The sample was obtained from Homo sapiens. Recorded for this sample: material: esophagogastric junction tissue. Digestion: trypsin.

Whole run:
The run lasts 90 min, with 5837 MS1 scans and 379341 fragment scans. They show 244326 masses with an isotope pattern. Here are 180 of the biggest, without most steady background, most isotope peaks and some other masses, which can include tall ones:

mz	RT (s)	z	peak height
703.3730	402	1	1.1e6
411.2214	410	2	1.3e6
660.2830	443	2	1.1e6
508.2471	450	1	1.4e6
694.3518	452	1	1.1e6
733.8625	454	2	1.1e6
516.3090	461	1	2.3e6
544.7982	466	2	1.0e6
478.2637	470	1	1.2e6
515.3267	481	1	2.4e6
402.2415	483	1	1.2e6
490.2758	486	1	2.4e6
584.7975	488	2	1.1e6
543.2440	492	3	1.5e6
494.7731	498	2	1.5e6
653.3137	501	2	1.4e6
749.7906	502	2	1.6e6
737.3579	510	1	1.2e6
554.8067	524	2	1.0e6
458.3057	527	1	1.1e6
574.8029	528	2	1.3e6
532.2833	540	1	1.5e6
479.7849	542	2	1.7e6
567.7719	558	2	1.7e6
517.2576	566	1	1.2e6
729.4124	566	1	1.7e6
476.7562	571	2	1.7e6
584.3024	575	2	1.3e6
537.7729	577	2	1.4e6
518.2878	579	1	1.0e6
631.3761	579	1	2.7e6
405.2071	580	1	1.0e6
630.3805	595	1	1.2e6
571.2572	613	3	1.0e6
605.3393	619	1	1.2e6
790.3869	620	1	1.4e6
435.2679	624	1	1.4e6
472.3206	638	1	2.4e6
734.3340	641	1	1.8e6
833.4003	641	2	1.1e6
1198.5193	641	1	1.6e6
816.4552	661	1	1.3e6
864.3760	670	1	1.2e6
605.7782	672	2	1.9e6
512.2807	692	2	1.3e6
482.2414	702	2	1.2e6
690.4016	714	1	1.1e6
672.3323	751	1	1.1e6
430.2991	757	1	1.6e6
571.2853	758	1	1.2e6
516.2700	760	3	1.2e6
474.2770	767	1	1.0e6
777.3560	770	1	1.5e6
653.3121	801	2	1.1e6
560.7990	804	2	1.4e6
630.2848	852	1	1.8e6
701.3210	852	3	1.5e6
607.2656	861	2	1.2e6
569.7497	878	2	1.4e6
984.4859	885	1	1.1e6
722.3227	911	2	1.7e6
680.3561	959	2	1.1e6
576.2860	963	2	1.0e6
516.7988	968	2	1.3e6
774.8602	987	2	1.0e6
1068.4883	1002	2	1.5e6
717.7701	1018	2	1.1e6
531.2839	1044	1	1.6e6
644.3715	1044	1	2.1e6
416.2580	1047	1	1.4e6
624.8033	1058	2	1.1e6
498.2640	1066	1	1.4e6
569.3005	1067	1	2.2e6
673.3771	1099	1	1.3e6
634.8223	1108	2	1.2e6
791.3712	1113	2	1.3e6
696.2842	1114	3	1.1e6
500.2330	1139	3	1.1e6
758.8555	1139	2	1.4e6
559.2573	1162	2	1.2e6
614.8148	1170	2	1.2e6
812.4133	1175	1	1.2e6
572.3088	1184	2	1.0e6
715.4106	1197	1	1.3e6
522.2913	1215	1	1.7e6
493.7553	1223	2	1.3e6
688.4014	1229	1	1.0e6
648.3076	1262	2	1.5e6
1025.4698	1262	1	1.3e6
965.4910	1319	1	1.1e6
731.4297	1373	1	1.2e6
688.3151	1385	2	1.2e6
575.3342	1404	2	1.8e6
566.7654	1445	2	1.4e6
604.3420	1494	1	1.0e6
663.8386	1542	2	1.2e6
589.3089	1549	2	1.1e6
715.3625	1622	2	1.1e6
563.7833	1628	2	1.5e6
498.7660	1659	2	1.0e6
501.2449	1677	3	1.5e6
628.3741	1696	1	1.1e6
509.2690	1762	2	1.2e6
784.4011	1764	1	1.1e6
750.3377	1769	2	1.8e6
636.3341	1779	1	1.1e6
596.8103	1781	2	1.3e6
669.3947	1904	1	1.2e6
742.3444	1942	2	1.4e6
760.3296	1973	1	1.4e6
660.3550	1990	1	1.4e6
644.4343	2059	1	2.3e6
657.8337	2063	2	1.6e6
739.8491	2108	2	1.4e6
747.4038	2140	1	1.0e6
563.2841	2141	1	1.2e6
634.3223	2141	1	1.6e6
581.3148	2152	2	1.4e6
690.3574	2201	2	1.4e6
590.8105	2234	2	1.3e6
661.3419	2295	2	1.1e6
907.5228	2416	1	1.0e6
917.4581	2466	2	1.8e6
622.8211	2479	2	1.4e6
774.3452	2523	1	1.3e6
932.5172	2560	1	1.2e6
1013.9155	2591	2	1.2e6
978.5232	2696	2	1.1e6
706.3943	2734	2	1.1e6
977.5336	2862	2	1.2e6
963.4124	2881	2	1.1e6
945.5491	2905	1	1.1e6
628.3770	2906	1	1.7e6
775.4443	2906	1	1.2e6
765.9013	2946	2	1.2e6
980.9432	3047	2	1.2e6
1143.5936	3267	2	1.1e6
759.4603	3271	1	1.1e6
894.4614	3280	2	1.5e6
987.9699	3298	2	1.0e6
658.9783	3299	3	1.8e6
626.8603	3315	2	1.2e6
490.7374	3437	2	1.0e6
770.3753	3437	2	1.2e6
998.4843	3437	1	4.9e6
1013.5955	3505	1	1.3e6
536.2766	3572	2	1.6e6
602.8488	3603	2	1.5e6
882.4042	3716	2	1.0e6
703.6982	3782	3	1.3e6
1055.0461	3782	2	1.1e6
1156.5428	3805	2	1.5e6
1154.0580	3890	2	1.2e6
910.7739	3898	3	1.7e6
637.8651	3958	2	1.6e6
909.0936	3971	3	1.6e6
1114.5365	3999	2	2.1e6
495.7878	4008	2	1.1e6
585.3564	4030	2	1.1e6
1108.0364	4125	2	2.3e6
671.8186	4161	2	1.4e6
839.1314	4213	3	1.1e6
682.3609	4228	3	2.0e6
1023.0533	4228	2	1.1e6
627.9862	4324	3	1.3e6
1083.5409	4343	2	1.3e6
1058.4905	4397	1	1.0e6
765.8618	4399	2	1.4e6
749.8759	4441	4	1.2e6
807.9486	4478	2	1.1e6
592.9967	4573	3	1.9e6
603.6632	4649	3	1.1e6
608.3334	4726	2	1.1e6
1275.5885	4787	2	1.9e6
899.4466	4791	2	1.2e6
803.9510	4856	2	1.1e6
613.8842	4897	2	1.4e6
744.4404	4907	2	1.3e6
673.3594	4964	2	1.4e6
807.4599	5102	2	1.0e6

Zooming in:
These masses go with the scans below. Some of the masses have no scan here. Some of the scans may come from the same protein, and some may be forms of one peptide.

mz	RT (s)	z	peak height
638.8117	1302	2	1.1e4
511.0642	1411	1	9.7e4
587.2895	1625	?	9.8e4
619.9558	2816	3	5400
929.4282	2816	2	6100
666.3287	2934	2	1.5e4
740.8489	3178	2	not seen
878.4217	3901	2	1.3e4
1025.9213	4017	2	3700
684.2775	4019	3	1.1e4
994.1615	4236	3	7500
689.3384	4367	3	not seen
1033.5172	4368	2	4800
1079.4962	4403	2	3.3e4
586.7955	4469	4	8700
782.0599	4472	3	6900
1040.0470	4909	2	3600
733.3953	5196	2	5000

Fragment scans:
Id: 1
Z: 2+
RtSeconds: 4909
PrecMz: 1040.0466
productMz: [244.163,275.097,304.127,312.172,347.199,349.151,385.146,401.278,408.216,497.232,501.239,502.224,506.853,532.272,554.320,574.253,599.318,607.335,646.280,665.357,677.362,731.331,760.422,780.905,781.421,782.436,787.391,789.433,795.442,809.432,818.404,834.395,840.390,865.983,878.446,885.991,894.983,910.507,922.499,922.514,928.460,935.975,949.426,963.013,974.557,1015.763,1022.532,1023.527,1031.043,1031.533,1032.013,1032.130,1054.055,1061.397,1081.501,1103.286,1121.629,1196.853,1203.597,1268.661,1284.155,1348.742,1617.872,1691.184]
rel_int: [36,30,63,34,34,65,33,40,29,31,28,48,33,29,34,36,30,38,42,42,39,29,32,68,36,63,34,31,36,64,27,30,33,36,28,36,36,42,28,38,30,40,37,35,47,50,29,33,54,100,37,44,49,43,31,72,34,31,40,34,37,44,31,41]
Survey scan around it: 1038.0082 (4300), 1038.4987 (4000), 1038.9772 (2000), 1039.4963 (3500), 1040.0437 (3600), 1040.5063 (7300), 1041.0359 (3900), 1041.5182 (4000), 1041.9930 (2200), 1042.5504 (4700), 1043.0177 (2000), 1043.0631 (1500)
Putative peptide: QYGLGPN[+0.9840]GGIVTSLNLFATR
Probability: 40%
Not ruled out: other (confidence 60%)
Explained peaks: y3 at 347.199; b3 at 349.151; b5-H2O at 501.239; b5-NH3 at 502.224; b7 at 731.331; y16++ at 809.432; y17++ at 865.983; prec-H2O++ at 1031.043; prec-NH3++ at 1031.533; y10 at 1121.629; y13 at 1348.742; y16 at 1617.872

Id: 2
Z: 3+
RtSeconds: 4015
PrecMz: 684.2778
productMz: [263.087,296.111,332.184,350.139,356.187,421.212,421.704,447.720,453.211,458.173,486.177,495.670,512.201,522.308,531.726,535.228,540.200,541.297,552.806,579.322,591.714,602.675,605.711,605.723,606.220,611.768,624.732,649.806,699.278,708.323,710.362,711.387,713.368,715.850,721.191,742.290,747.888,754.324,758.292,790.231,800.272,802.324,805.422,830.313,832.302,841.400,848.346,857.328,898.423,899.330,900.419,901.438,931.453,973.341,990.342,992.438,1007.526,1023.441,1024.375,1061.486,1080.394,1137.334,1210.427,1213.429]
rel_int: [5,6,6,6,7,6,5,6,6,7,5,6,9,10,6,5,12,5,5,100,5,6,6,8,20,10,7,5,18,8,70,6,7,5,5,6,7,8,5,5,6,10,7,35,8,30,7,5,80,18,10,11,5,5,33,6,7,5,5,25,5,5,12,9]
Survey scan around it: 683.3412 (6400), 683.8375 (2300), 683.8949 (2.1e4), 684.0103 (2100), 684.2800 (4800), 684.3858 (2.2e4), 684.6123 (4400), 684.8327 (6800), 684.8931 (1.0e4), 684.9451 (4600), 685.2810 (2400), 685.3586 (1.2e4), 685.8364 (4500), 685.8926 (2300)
Putative peptide: VTHDMDMC[+57.0215]YGMMGSLFR
Probability: 99%
Explained peaks: internal MM at 263.087; b6++ at 350.139; b4 at 453.211; b8++ at 495.670; y5 at 579.322; b10++ at 605.723; b6 at 699.278; y6 at 710.362; a7 at 802.324; b7 at 830.313; y7 at 841.400; y14++ at 857.328; y8 at 898.423; b8 at 990.342; y9 at 1061.486; b10 at 1210.427

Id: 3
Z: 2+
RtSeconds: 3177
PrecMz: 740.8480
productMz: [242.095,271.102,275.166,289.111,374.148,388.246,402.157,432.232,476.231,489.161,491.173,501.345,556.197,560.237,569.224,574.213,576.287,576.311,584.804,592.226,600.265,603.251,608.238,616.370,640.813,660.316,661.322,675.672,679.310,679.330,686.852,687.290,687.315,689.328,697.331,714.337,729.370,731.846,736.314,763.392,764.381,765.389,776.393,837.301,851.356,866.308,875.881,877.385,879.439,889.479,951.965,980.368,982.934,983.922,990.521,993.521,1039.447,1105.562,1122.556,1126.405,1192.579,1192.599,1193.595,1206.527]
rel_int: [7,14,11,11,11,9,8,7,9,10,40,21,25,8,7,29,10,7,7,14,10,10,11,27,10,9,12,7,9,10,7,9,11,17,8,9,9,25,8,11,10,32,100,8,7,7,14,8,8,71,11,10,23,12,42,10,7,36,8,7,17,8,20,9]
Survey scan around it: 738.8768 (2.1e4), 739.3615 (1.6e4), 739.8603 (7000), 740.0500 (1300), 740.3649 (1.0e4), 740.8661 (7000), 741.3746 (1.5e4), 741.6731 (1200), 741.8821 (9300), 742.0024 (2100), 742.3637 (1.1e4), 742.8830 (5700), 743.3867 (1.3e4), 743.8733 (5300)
Putative peptide: SGGSSDTIC[+57.0215]DLLGAK
Probability: 99%
Explained peaks: b4-H2O at 271.102; y3 at 275.166; b4 at 289.111; b6 at 491.173; y5 at 501.345; b7-H2O at 574.213; b7 at 592.226; y6 at 616.370; y13-NH3++ at 660.316; b8-H2O at 687.290; y14++ at 697.331; prec-H2O++ at 731.846; y7 at 776.393; y8 at 889.479; b10 at 980.368; y9 at 990.521; y10 at 1105.562; y11 at 1192.579; b12 at 1206.527

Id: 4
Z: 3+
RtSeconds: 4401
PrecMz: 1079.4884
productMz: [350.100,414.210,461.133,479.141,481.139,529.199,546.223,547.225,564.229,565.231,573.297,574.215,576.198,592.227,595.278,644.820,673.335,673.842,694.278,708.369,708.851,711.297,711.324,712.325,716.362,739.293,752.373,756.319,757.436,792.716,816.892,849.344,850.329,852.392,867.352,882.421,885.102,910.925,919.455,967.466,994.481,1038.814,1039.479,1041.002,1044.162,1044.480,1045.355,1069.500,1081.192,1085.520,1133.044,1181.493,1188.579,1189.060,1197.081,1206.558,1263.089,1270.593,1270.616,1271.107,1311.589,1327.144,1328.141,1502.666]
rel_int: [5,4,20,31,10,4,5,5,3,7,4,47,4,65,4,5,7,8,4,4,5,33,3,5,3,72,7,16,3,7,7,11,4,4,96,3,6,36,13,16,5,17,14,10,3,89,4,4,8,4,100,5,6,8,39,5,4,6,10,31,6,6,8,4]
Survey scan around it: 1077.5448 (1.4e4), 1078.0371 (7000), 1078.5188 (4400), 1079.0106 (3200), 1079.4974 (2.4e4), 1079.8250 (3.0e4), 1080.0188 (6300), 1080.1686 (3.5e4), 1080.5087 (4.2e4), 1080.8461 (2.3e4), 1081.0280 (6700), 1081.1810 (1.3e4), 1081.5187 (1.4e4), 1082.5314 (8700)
Putative peptide: unidentified

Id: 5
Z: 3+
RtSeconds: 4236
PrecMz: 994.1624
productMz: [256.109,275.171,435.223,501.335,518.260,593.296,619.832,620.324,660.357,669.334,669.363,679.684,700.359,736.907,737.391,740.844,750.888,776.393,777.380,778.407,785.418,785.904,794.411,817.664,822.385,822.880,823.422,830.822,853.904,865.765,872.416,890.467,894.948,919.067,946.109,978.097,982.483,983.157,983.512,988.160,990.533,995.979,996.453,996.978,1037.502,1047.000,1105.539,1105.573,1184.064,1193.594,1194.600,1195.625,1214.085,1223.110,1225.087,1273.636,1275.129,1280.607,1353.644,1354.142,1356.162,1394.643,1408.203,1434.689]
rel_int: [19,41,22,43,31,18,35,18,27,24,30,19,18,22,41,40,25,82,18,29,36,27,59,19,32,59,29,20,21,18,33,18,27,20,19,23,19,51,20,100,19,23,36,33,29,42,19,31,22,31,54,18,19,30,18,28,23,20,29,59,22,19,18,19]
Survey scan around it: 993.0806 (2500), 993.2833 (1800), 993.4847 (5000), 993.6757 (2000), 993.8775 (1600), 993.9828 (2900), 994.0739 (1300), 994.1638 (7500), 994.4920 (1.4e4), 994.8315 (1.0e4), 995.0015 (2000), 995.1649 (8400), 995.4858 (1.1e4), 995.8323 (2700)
Relative to scan 3, the neutral mass is about 1499.78 Da heavier. The peaks in common include scan 3's y3, y5, y7, y9 and y10.
Putative peptide: IGTYTGPLQHGIVYSGGSSDTIC[+57.0215]DLLGAK
Probability: 90%
Explained peaks: y3 at 275.171; b4 at 435.223; y5 at 501.335; b5-H2O at 518.260; b6 at 593.296; b12++ at 619.832; b13-H2O++ at 660.357; b13++ at 669.363; y15++ at 740.844; b14++ at 750.888; y7 at 776.393; b8-H2O at 785.418; b15-NH3++ at 785.904; b15++ at 794.411; y16++ at 822.385; y16++ isotope at 822.880; b18++ at 894.948; prec-H2O+++ at 988.160; y9 at 990.533; b20++ at 995.979; b21-H2O++ at 1037.502; y10 at 1105.539; y23++ at 1194.600; y24-H2O++ at 1214.085; y24++ at 1223.110; y25++ at 1273.636; b26++ at 1353.644; b26++ isotope at 1354.142

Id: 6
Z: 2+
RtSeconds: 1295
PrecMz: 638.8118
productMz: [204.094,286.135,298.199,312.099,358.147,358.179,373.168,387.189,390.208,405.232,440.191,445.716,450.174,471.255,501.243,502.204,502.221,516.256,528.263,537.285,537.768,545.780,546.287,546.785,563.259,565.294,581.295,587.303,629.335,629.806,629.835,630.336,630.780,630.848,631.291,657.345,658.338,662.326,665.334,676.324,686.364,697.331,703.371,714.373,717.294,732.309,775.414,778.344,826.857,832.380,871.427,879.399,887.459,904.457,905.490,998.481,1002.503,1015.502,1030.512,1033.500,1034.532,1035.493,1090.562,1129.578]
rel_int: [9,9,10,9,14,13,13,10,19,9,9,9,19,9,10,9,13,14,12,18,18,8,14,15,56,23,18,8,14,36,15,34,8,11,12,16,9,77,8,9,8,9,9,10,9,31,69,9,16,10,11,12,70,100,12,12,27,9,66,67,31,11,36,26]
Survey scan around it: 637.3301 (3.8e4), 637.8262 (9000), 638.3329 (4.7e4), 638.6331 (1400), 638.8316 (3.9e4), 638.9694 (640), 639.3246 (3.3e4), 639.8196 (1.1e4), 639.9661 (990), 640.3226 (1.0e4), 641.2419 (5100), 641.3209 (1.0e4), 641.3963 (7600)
Putative peptide: DKEEIVIC[+57.0215]DR
Probability: 99%
Explained peaks: b3 at 373.168; internal KEE at 387.189; y3 at 450.174; b4 at 502.221; y4 at 563.259; y9++ at 581.295; prec-H2O++ at 629.806; y5 at 662.326; b6-NH3 at 697.331; b6 at 714.373; y6 at 775.414; y7 at 904.457; y8-H2O at 1015.502; y8 at 1033.500
Likely also present: GKWERPFEVK (2+), giving b4 at 501.243; b5 at 657.345; b8 at 1030.512; y8 at 1090.562; b9 at 1129.578

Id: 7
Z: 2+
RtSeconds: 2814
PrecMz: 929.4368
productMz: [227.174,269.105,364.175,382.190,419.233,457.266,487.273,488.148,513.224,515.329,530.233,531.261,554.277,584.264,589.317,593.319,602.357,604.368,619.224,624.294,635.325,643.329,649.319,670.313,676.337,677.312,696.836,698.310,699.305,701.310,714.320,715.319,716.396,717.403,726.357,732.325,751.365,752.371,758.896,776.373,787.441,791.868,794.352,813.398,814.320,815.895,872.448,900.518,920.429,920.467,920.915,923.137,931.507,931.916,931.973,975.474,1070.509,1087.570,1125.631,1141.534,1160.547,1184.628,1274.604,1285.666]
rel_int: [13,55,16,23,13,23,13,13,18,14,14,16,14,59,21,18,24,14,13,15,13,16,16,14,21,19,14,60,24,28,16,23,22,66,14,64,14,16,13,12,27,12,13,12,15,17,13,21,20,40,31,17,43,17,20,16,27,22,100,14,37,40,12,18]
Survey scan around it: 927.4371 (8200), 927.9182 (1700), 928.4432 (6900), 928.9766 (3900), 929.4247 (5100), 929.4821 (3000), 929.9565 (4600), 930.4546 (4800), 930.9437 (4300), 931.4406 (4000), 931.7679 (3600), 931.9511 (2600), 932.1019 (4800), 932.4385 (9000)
Putative peptide: HMIMANPQMQQLMER
Probability: 90%
Explained peaks: b2 at 269.105; b3-H2O at 364.175; b3 at 382.190; b4 at 513.224; y4-NH3 at 531.261; b5 at 584.264; a6 at 670.313; y5 at 676.337; b6 at 698.310; internal PQMQQL at 726.357; prec-H2O++ at 920.429; prec-NH3++ at 920.915; y9 at 1160.547; y10 at 1274.604
Likely also present: LIEESC[+57.0215]PQLANSVQIR (2+), giving b2 at 227.174; y4 at 515.329; y5 at 602.357; y6 at 716.396; y7 at 787.441; y8 at 900.518; b9 at 1070.509; y10 at 1125.631; y11 at 1285.666

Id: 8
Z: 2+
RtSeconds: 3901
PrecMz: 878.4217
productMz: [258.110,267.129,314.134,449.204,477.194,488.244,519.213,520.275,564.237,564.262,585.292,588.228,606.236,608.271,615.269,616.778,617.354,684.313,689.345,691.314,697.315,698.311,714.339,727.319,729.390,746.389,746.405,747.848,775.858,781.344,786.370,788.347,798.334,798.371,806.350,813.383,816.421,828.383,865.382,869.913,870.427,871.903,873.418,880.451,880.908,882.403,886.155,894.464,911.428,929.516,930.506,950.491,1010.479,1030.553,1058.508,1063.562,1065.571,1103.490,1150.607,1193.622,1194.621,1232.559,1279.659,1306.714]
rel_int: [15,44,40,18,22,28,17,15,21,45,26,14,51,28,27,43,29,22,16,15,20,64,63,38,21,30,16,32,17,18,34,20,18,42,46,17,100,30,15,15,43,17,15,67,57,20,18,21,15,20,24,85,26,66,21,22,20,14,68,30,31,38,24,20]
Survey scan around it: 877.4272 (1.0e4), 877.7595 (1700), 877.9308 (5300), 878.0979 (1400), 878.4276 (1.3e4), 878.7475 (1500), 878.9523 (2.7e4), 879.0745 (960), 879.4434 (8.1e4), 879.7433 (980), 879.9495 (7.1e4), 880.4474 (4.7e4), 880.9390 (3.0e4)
Putative peptide: SPEYESLGFELTVER
Probability: 99%
Explained peaks: b3 at 314.134; b4 at 477.194; b5-H2O at 588.228; b5 at 606.236; y5 at 617.354; y6-NH3 at 729.390; y6 at 746.405; y13++ at 786.370; b7-H2O at 788.347; b7 at 806.350; prec-NH3++ at 869.913; y8 at 950.491; y9 at 1063.562; y10 at 1150.607; y11 at 1279.659

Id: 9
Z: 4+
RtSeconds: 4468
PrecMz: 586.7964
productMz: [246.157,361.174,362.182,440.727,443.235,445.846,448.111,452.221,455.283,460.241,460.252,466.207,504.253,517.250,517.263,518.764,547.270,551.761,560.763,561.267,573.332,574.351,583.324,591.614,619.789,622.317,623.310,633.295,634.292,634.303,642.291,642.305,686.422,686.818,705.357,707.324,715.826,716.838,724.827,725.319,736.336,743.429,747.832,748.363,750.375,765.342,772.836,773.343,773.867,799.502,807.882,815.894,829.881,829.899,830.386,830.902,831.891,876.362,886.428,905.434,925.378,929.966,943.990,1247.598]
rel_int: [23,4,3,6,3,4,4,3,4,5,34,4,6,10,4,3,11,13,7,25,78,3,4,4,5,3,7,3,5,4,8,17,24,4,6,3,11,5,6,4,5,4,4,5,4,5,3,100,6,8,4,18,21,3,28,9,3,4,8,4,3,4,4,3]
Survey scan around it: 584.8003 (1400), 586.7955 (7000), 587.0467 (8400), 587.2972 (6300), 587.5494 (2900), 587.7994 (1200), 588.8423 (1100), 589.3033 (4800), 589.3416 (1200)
Putative peptide: PGSSHRPWQSYFDLILVDAR
Probability: 99%
Explained peaks: y2 at 246.157; internal DLIL at 455.283; y4 at 460.252; b5 at 466.207; b9++ at 517.250; b10-H2O++ at 551.761; b10++ at 560.763; y5 at 573.332; b6 at 622.317; b11-H2O++ at 633.295; b11++ at 642.305; y6 at 686.422; b12-NH3++ at 707.324; b12++ at 715.826; b13++ at 773.343; y7 at 799.502; b14++ at 829.881; b14++ isotope at 830.386; b15++ at 886.428; b8 at 905.434

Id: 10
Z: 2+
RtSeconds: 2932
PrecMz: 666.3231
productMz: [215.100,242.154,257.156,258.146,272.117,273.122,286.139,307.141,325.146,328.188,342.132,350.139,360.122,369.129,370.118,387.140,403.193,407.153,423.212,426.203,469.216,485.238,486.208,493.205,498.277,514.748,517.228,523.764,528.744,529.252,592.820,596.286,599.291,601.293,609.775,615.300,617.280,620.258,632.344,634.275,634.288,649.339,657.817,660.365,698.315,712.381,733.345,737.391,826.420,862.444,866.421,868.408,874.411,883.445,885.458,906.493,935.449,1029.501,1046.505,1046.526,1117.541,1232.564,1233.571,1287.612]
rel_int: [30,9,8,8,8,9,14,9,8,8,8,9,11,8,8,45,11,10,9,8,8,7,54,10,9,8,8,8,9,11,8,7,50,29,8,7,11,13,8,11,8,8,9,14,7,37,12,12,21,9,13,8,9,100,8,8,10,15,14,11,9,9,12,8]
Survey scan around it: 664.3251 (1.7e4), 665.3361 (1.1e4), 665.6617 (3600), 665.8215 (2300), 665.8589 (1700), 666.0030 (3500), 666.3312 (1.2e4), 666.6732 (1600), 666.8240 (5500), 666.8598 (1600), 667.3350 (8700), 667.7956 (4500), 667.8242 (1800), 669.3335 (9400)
Putative peptide: VDAYGNLLVC[+57.0215]AH
Probability: 99%
Explained peaks: b2 at 215.100; a3 at 258.146; b3 at 286.139; y3-H2O at 369.129; y3 at 387.140; internal DAYG at 407.153; y4 at 486.208; y9++ at 523.764; y5 at 599.291; b6 at 620.258; prec-NH3++ at 657.817; y6 at 712.381; b7 at 733.345; y7 at 826.420; y8-NH3 at 866.421; y8 at 883.445; y9-NH3 at 1029.501; y9 at 1046.505; y10 at 1117.541; y11 at 1232.564; y11 isotope at 1233.571

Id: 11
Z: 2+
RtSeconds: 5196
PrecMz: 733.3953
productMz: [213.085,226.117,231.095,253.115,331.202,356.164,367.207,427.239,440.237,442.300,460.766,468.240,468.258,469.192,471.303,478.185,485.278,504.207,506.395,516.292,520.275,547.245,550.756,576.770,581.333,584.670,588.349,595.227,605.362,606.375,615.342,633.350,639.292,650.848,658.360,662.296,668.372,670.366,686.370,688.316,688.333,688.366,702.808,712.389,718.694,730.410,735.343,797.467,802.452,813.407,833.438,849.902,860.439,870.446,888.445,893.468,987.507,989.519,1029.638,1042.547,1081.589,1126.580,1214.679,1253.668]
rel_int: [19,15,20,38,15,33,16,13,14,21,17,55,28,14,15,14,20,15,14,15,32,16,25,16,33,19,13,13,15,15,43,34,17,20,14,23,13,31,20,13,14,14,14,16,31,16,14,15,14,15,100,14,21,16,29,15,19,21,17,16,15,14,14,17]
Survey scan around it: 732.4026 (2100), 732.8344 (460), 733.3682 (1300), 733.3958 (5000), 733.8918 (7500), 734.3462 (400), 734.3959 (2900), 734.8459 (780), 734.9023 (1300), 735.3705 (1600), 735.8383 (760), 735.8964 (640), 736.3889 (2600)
Putative peptide: LVSIGYPQELLSF
Probability: 70%
Not ruled out: other (confidence 30%)
Explained peaks: y2 at 253.115; internal PQEL at 468.240; a6 at 605.362; b6-H2O at 615.342; b6 at 633.350; b7-H2O at 712.389; b7 at 730.410; y7 at 833.438; b9 at 987.507

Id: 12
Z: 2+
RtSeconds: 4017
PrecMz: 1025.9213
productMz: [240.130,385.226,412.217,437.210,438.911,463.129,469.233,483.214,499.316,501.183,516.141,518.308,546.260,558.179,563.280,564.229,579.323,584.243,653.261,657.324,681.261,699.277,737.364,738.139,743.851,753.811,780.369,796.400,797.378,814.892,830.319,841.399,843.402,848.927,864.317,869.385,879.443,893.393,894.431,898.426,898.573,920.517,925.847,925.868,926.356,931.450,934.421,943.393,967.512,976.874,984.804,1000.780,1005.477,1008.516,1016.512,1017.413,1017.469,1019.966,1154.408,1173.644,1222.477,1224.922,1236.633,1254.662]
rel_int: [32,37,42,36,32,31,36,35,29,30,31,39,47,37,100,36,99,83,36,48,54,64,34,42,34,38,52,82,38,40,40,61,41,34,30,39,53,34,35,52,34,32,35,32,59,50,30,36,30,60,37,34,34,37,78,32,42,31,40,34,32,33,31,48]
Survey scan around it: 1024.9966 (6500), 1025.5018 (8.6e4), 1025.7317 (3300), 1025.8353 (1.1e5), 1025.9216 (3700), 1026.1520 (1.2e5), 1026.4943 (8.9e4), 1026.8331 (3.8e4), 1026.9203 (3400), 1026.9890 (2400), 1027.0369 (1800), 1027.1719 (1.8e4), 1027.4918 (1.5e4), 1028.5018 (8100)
Same neutral mass as scan 2, at another charge and at about the same time. The peaks in common include that scan's b6, b7, y5, y7 and y8.
Putative peptide: VTHDMDMC[+57.0215]YGMMGSLFR
Probability: 90%
Explained peaks: y5 at 579.323; b5 at 584.243; b6-H2O at 681.261; b6 at 699.277; b7 at 830.319; y7 at 841.399; y8 at 898.426; y15++ at 925.868; prec-NH3++ at 1017.413

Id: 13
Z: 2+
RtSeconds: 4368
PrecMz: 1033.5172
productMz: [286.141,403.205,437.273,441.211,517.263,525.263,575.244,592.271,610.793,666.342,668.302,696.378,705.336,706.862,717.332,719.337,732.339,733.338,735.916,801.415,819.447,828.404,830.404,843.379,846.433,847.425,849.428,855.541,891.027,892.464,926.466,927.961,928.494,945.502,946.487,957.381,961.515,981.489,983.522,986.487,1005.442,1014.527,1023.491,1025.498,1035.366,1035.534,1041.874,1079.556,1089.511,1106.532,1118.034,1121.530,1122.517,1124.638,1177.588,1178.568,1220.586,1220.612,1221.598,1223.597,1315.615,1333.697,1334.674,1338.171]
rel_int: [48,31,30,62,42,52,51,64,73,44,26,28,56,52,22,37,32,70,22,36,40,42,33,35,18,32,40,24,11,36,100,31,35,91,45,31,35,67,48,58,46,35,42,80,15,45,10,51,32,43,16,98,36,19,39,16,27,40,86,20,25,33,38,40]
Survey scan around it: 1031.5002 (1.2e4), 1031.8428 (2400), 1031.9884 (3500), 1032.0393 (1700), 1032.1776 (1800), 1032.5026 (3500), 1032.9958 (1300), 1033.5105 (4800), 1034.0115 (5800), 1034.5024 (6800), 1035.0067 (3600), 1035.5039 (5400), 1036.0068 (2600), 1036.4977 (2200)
Against scan 10, this peptide measures about 734.39 Da heavier. Recurring here: that scan's b3 and b7. Moved by the same mass: scan 10's y3 to 1121.530 (y9 here), y4 to 1220.612 (y10 here), y5 to 1333.697 (y11 here).
Putative peptide: VDAYGNLLVC[+57.0215]AHGFNFIR
Probability: 90%
Explained peaks: b3 at 286.141; y10++ at 610.793; y5 at 696.378; b7 at 733.338; b8 at 846.433; y16++ at 926.466; b9-NH3 at 928.494; b9 at 945.502; y8 at 961.515; y9 at 1121.530; y10 at 1220.612; y11 at 1333.697

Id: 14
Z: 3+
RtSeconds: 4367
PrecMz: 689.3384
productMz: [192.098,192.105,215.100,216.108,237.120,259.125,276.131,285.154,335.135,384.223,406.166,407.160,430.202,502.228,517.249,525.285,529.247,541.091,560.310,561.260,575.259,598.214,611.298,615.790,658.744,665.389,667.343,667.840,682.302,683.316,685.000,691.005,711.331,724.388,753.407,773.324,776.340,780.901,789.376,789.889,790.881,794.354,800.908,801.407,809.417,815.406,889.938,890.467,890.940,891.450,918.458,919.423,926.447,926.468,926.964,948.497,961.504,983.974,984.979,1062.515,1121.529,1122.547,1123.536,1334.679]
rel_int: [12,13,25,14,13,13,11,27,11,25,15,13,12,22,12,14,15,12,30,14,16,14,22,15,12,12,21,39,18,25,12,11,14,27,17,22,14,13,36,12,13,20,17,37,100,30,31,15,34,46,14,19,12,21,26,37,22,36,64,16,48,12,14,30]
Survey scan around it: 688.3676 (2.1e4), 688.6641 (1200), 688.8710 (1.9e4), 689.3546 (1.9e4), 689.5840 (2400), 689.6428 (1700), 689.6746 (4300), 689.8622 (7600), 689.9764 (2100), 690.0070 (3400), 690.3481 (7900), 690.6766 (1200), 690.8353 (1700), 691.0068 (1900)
The same neutral mass as scan 13, at another charge and at about the same time. Shared peaks include scan 13's y8, y9 and y16++.
Putative peptide: VDAYGNLLVC[+57.0215]AHGFNFIR
Probability: 99%
Explained peaks: b2 at 215.100; internal GNL at 285.154; internal YGN at 335.135; y9++ at 561.260; y11++ at 667.343; y6 at 753.407; y13++ at 780.901; y14-NH3++ at 800.908; y14++ at 809.417; y7 at 890.467; y15++ at 890.940; y16++ at 926.468; y16++ isotope at 926.964; y8 at 961.504; y17++ at 983.974; y9 at 1121.529

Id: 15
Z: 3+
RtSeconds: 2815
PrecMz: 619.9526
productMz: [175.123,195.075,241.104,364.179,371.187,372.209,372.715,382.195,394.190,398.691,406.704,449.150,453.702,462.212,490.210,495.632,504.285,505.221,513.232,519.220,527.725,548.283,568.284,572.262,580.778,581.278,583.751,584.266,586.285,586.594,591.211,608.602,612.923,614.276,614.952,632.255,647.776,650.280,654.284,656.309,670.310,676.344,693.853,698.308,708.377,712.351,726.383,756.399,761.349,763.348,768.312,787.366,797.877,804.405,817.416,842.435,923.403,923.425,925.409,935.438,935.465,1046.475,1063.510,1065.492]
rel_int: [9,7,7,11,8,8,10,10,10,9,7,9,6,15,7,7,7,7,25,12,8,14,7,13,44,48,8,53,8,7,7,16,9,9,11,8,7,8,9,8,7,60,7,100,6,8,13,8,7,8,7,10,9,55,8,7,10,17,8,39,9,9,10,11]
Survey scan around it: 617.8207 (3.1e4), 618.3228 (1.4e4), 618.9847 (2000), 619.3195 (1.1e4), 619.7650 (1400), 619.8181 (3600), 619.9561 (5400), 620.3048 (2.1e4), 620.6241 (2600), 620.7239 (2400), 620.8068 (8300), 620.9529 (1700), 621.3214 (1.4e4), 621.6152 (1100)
The same neutral mass as scan 7, in a different charge state and at about the same time. Recurring here: scan 7's b3, b4, b5, b6 and y5.
Putative peptide: HMIMANPQMQQLMER
Probability: 99%
Explained peaks: b3-H2O at 364.179; b3 at 382.195; y6-NH3++ at 394.190; b8-NH3++ at 453.702; b8++ at 462.212; b4 at 513.232; b9-NH3++ at 519.220; b9++ at 527.725; y4 at 548.283; y9-NH3++ at 572.262; y9++ at 580.778; y9++ isotope at 581.278; b5 at 584.266; prec-NH3+++ at 614.276; a6 at 670.310; y5 at 676.344; b6 at 698.308; y6-NH3 at 787.366; y6 at 804.405; b8 at 923.425; y7 at 935.438; y8-NH3 at 1046.475; y8 at 1063.510

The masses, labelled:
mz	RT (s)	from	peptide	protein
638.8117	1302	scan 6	DKEEIVIC[+57.0215]DR	UBQLN4
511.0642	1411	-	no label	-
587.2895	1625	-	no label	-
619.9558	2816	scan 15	HMIMANPQMQQLMER	UBQLN4
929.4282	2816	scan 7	HMIMANPQMQQLMER	UBQLN4
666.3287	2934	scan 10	VDAYGNLLVC[+57.0215]AH	NT5C2
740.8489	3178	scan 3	SGGSSDTIC[+57.0215]DLLGAK	NT5C2
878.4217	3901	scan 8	SPEYESLGFELTVER	NT5C2
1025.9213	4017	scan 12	VTHDMDMC[+57.0215]YGMMGSLFR	NT5C2
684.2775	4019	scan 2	VTHDMDMC[+57.0215]YGMMGSLFR	NT5C2
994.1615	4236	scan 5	IGTYTGPLQHGIVYSGGSSDTIC[+57.0215]DLLGAK	NT5C2
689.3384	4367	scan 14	VDAYGNLLVC[+57.0215]AHGFNFIR	NT5C2
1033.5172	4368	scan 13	VDAYGNLLVC[+57.0215]AHGFNFIR	NT5C2
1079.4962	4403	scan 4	no label	-
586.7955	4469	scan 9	PGSSHRPWQSYFDLILVDAR	NT5C2
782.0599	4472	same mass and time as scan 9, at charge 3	PGSSHRPWQSYFDLILVDAR	NT5C2
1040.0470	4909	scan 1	QYGLGPN[+0.9840]GGIVTSLNLFATR (only a guess)	GPN1, if the peptide is right
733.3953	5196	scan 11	LVSIGYPQELLSF (uncertain)	NT5C2, if the peptide is right

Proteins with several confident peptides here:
- Scans 2, 3, 5, 8, 9, 10, 12, 13 and 14: 7 peptides of Cytosolic purine 5'-nucleotidase (NT5C2, P49902). These scans cover residues 62-76, 112-129, 272-291, 314-342 and 426-442 of its 561 residues. Scan 11 may belong here too.
- Scans 6, 7 and 15: 2 peptides of Ubiquilin-4 (UBQLN4, Q9NRR5). These scans cover residues 22-31 and 217-231 of its 601 residues.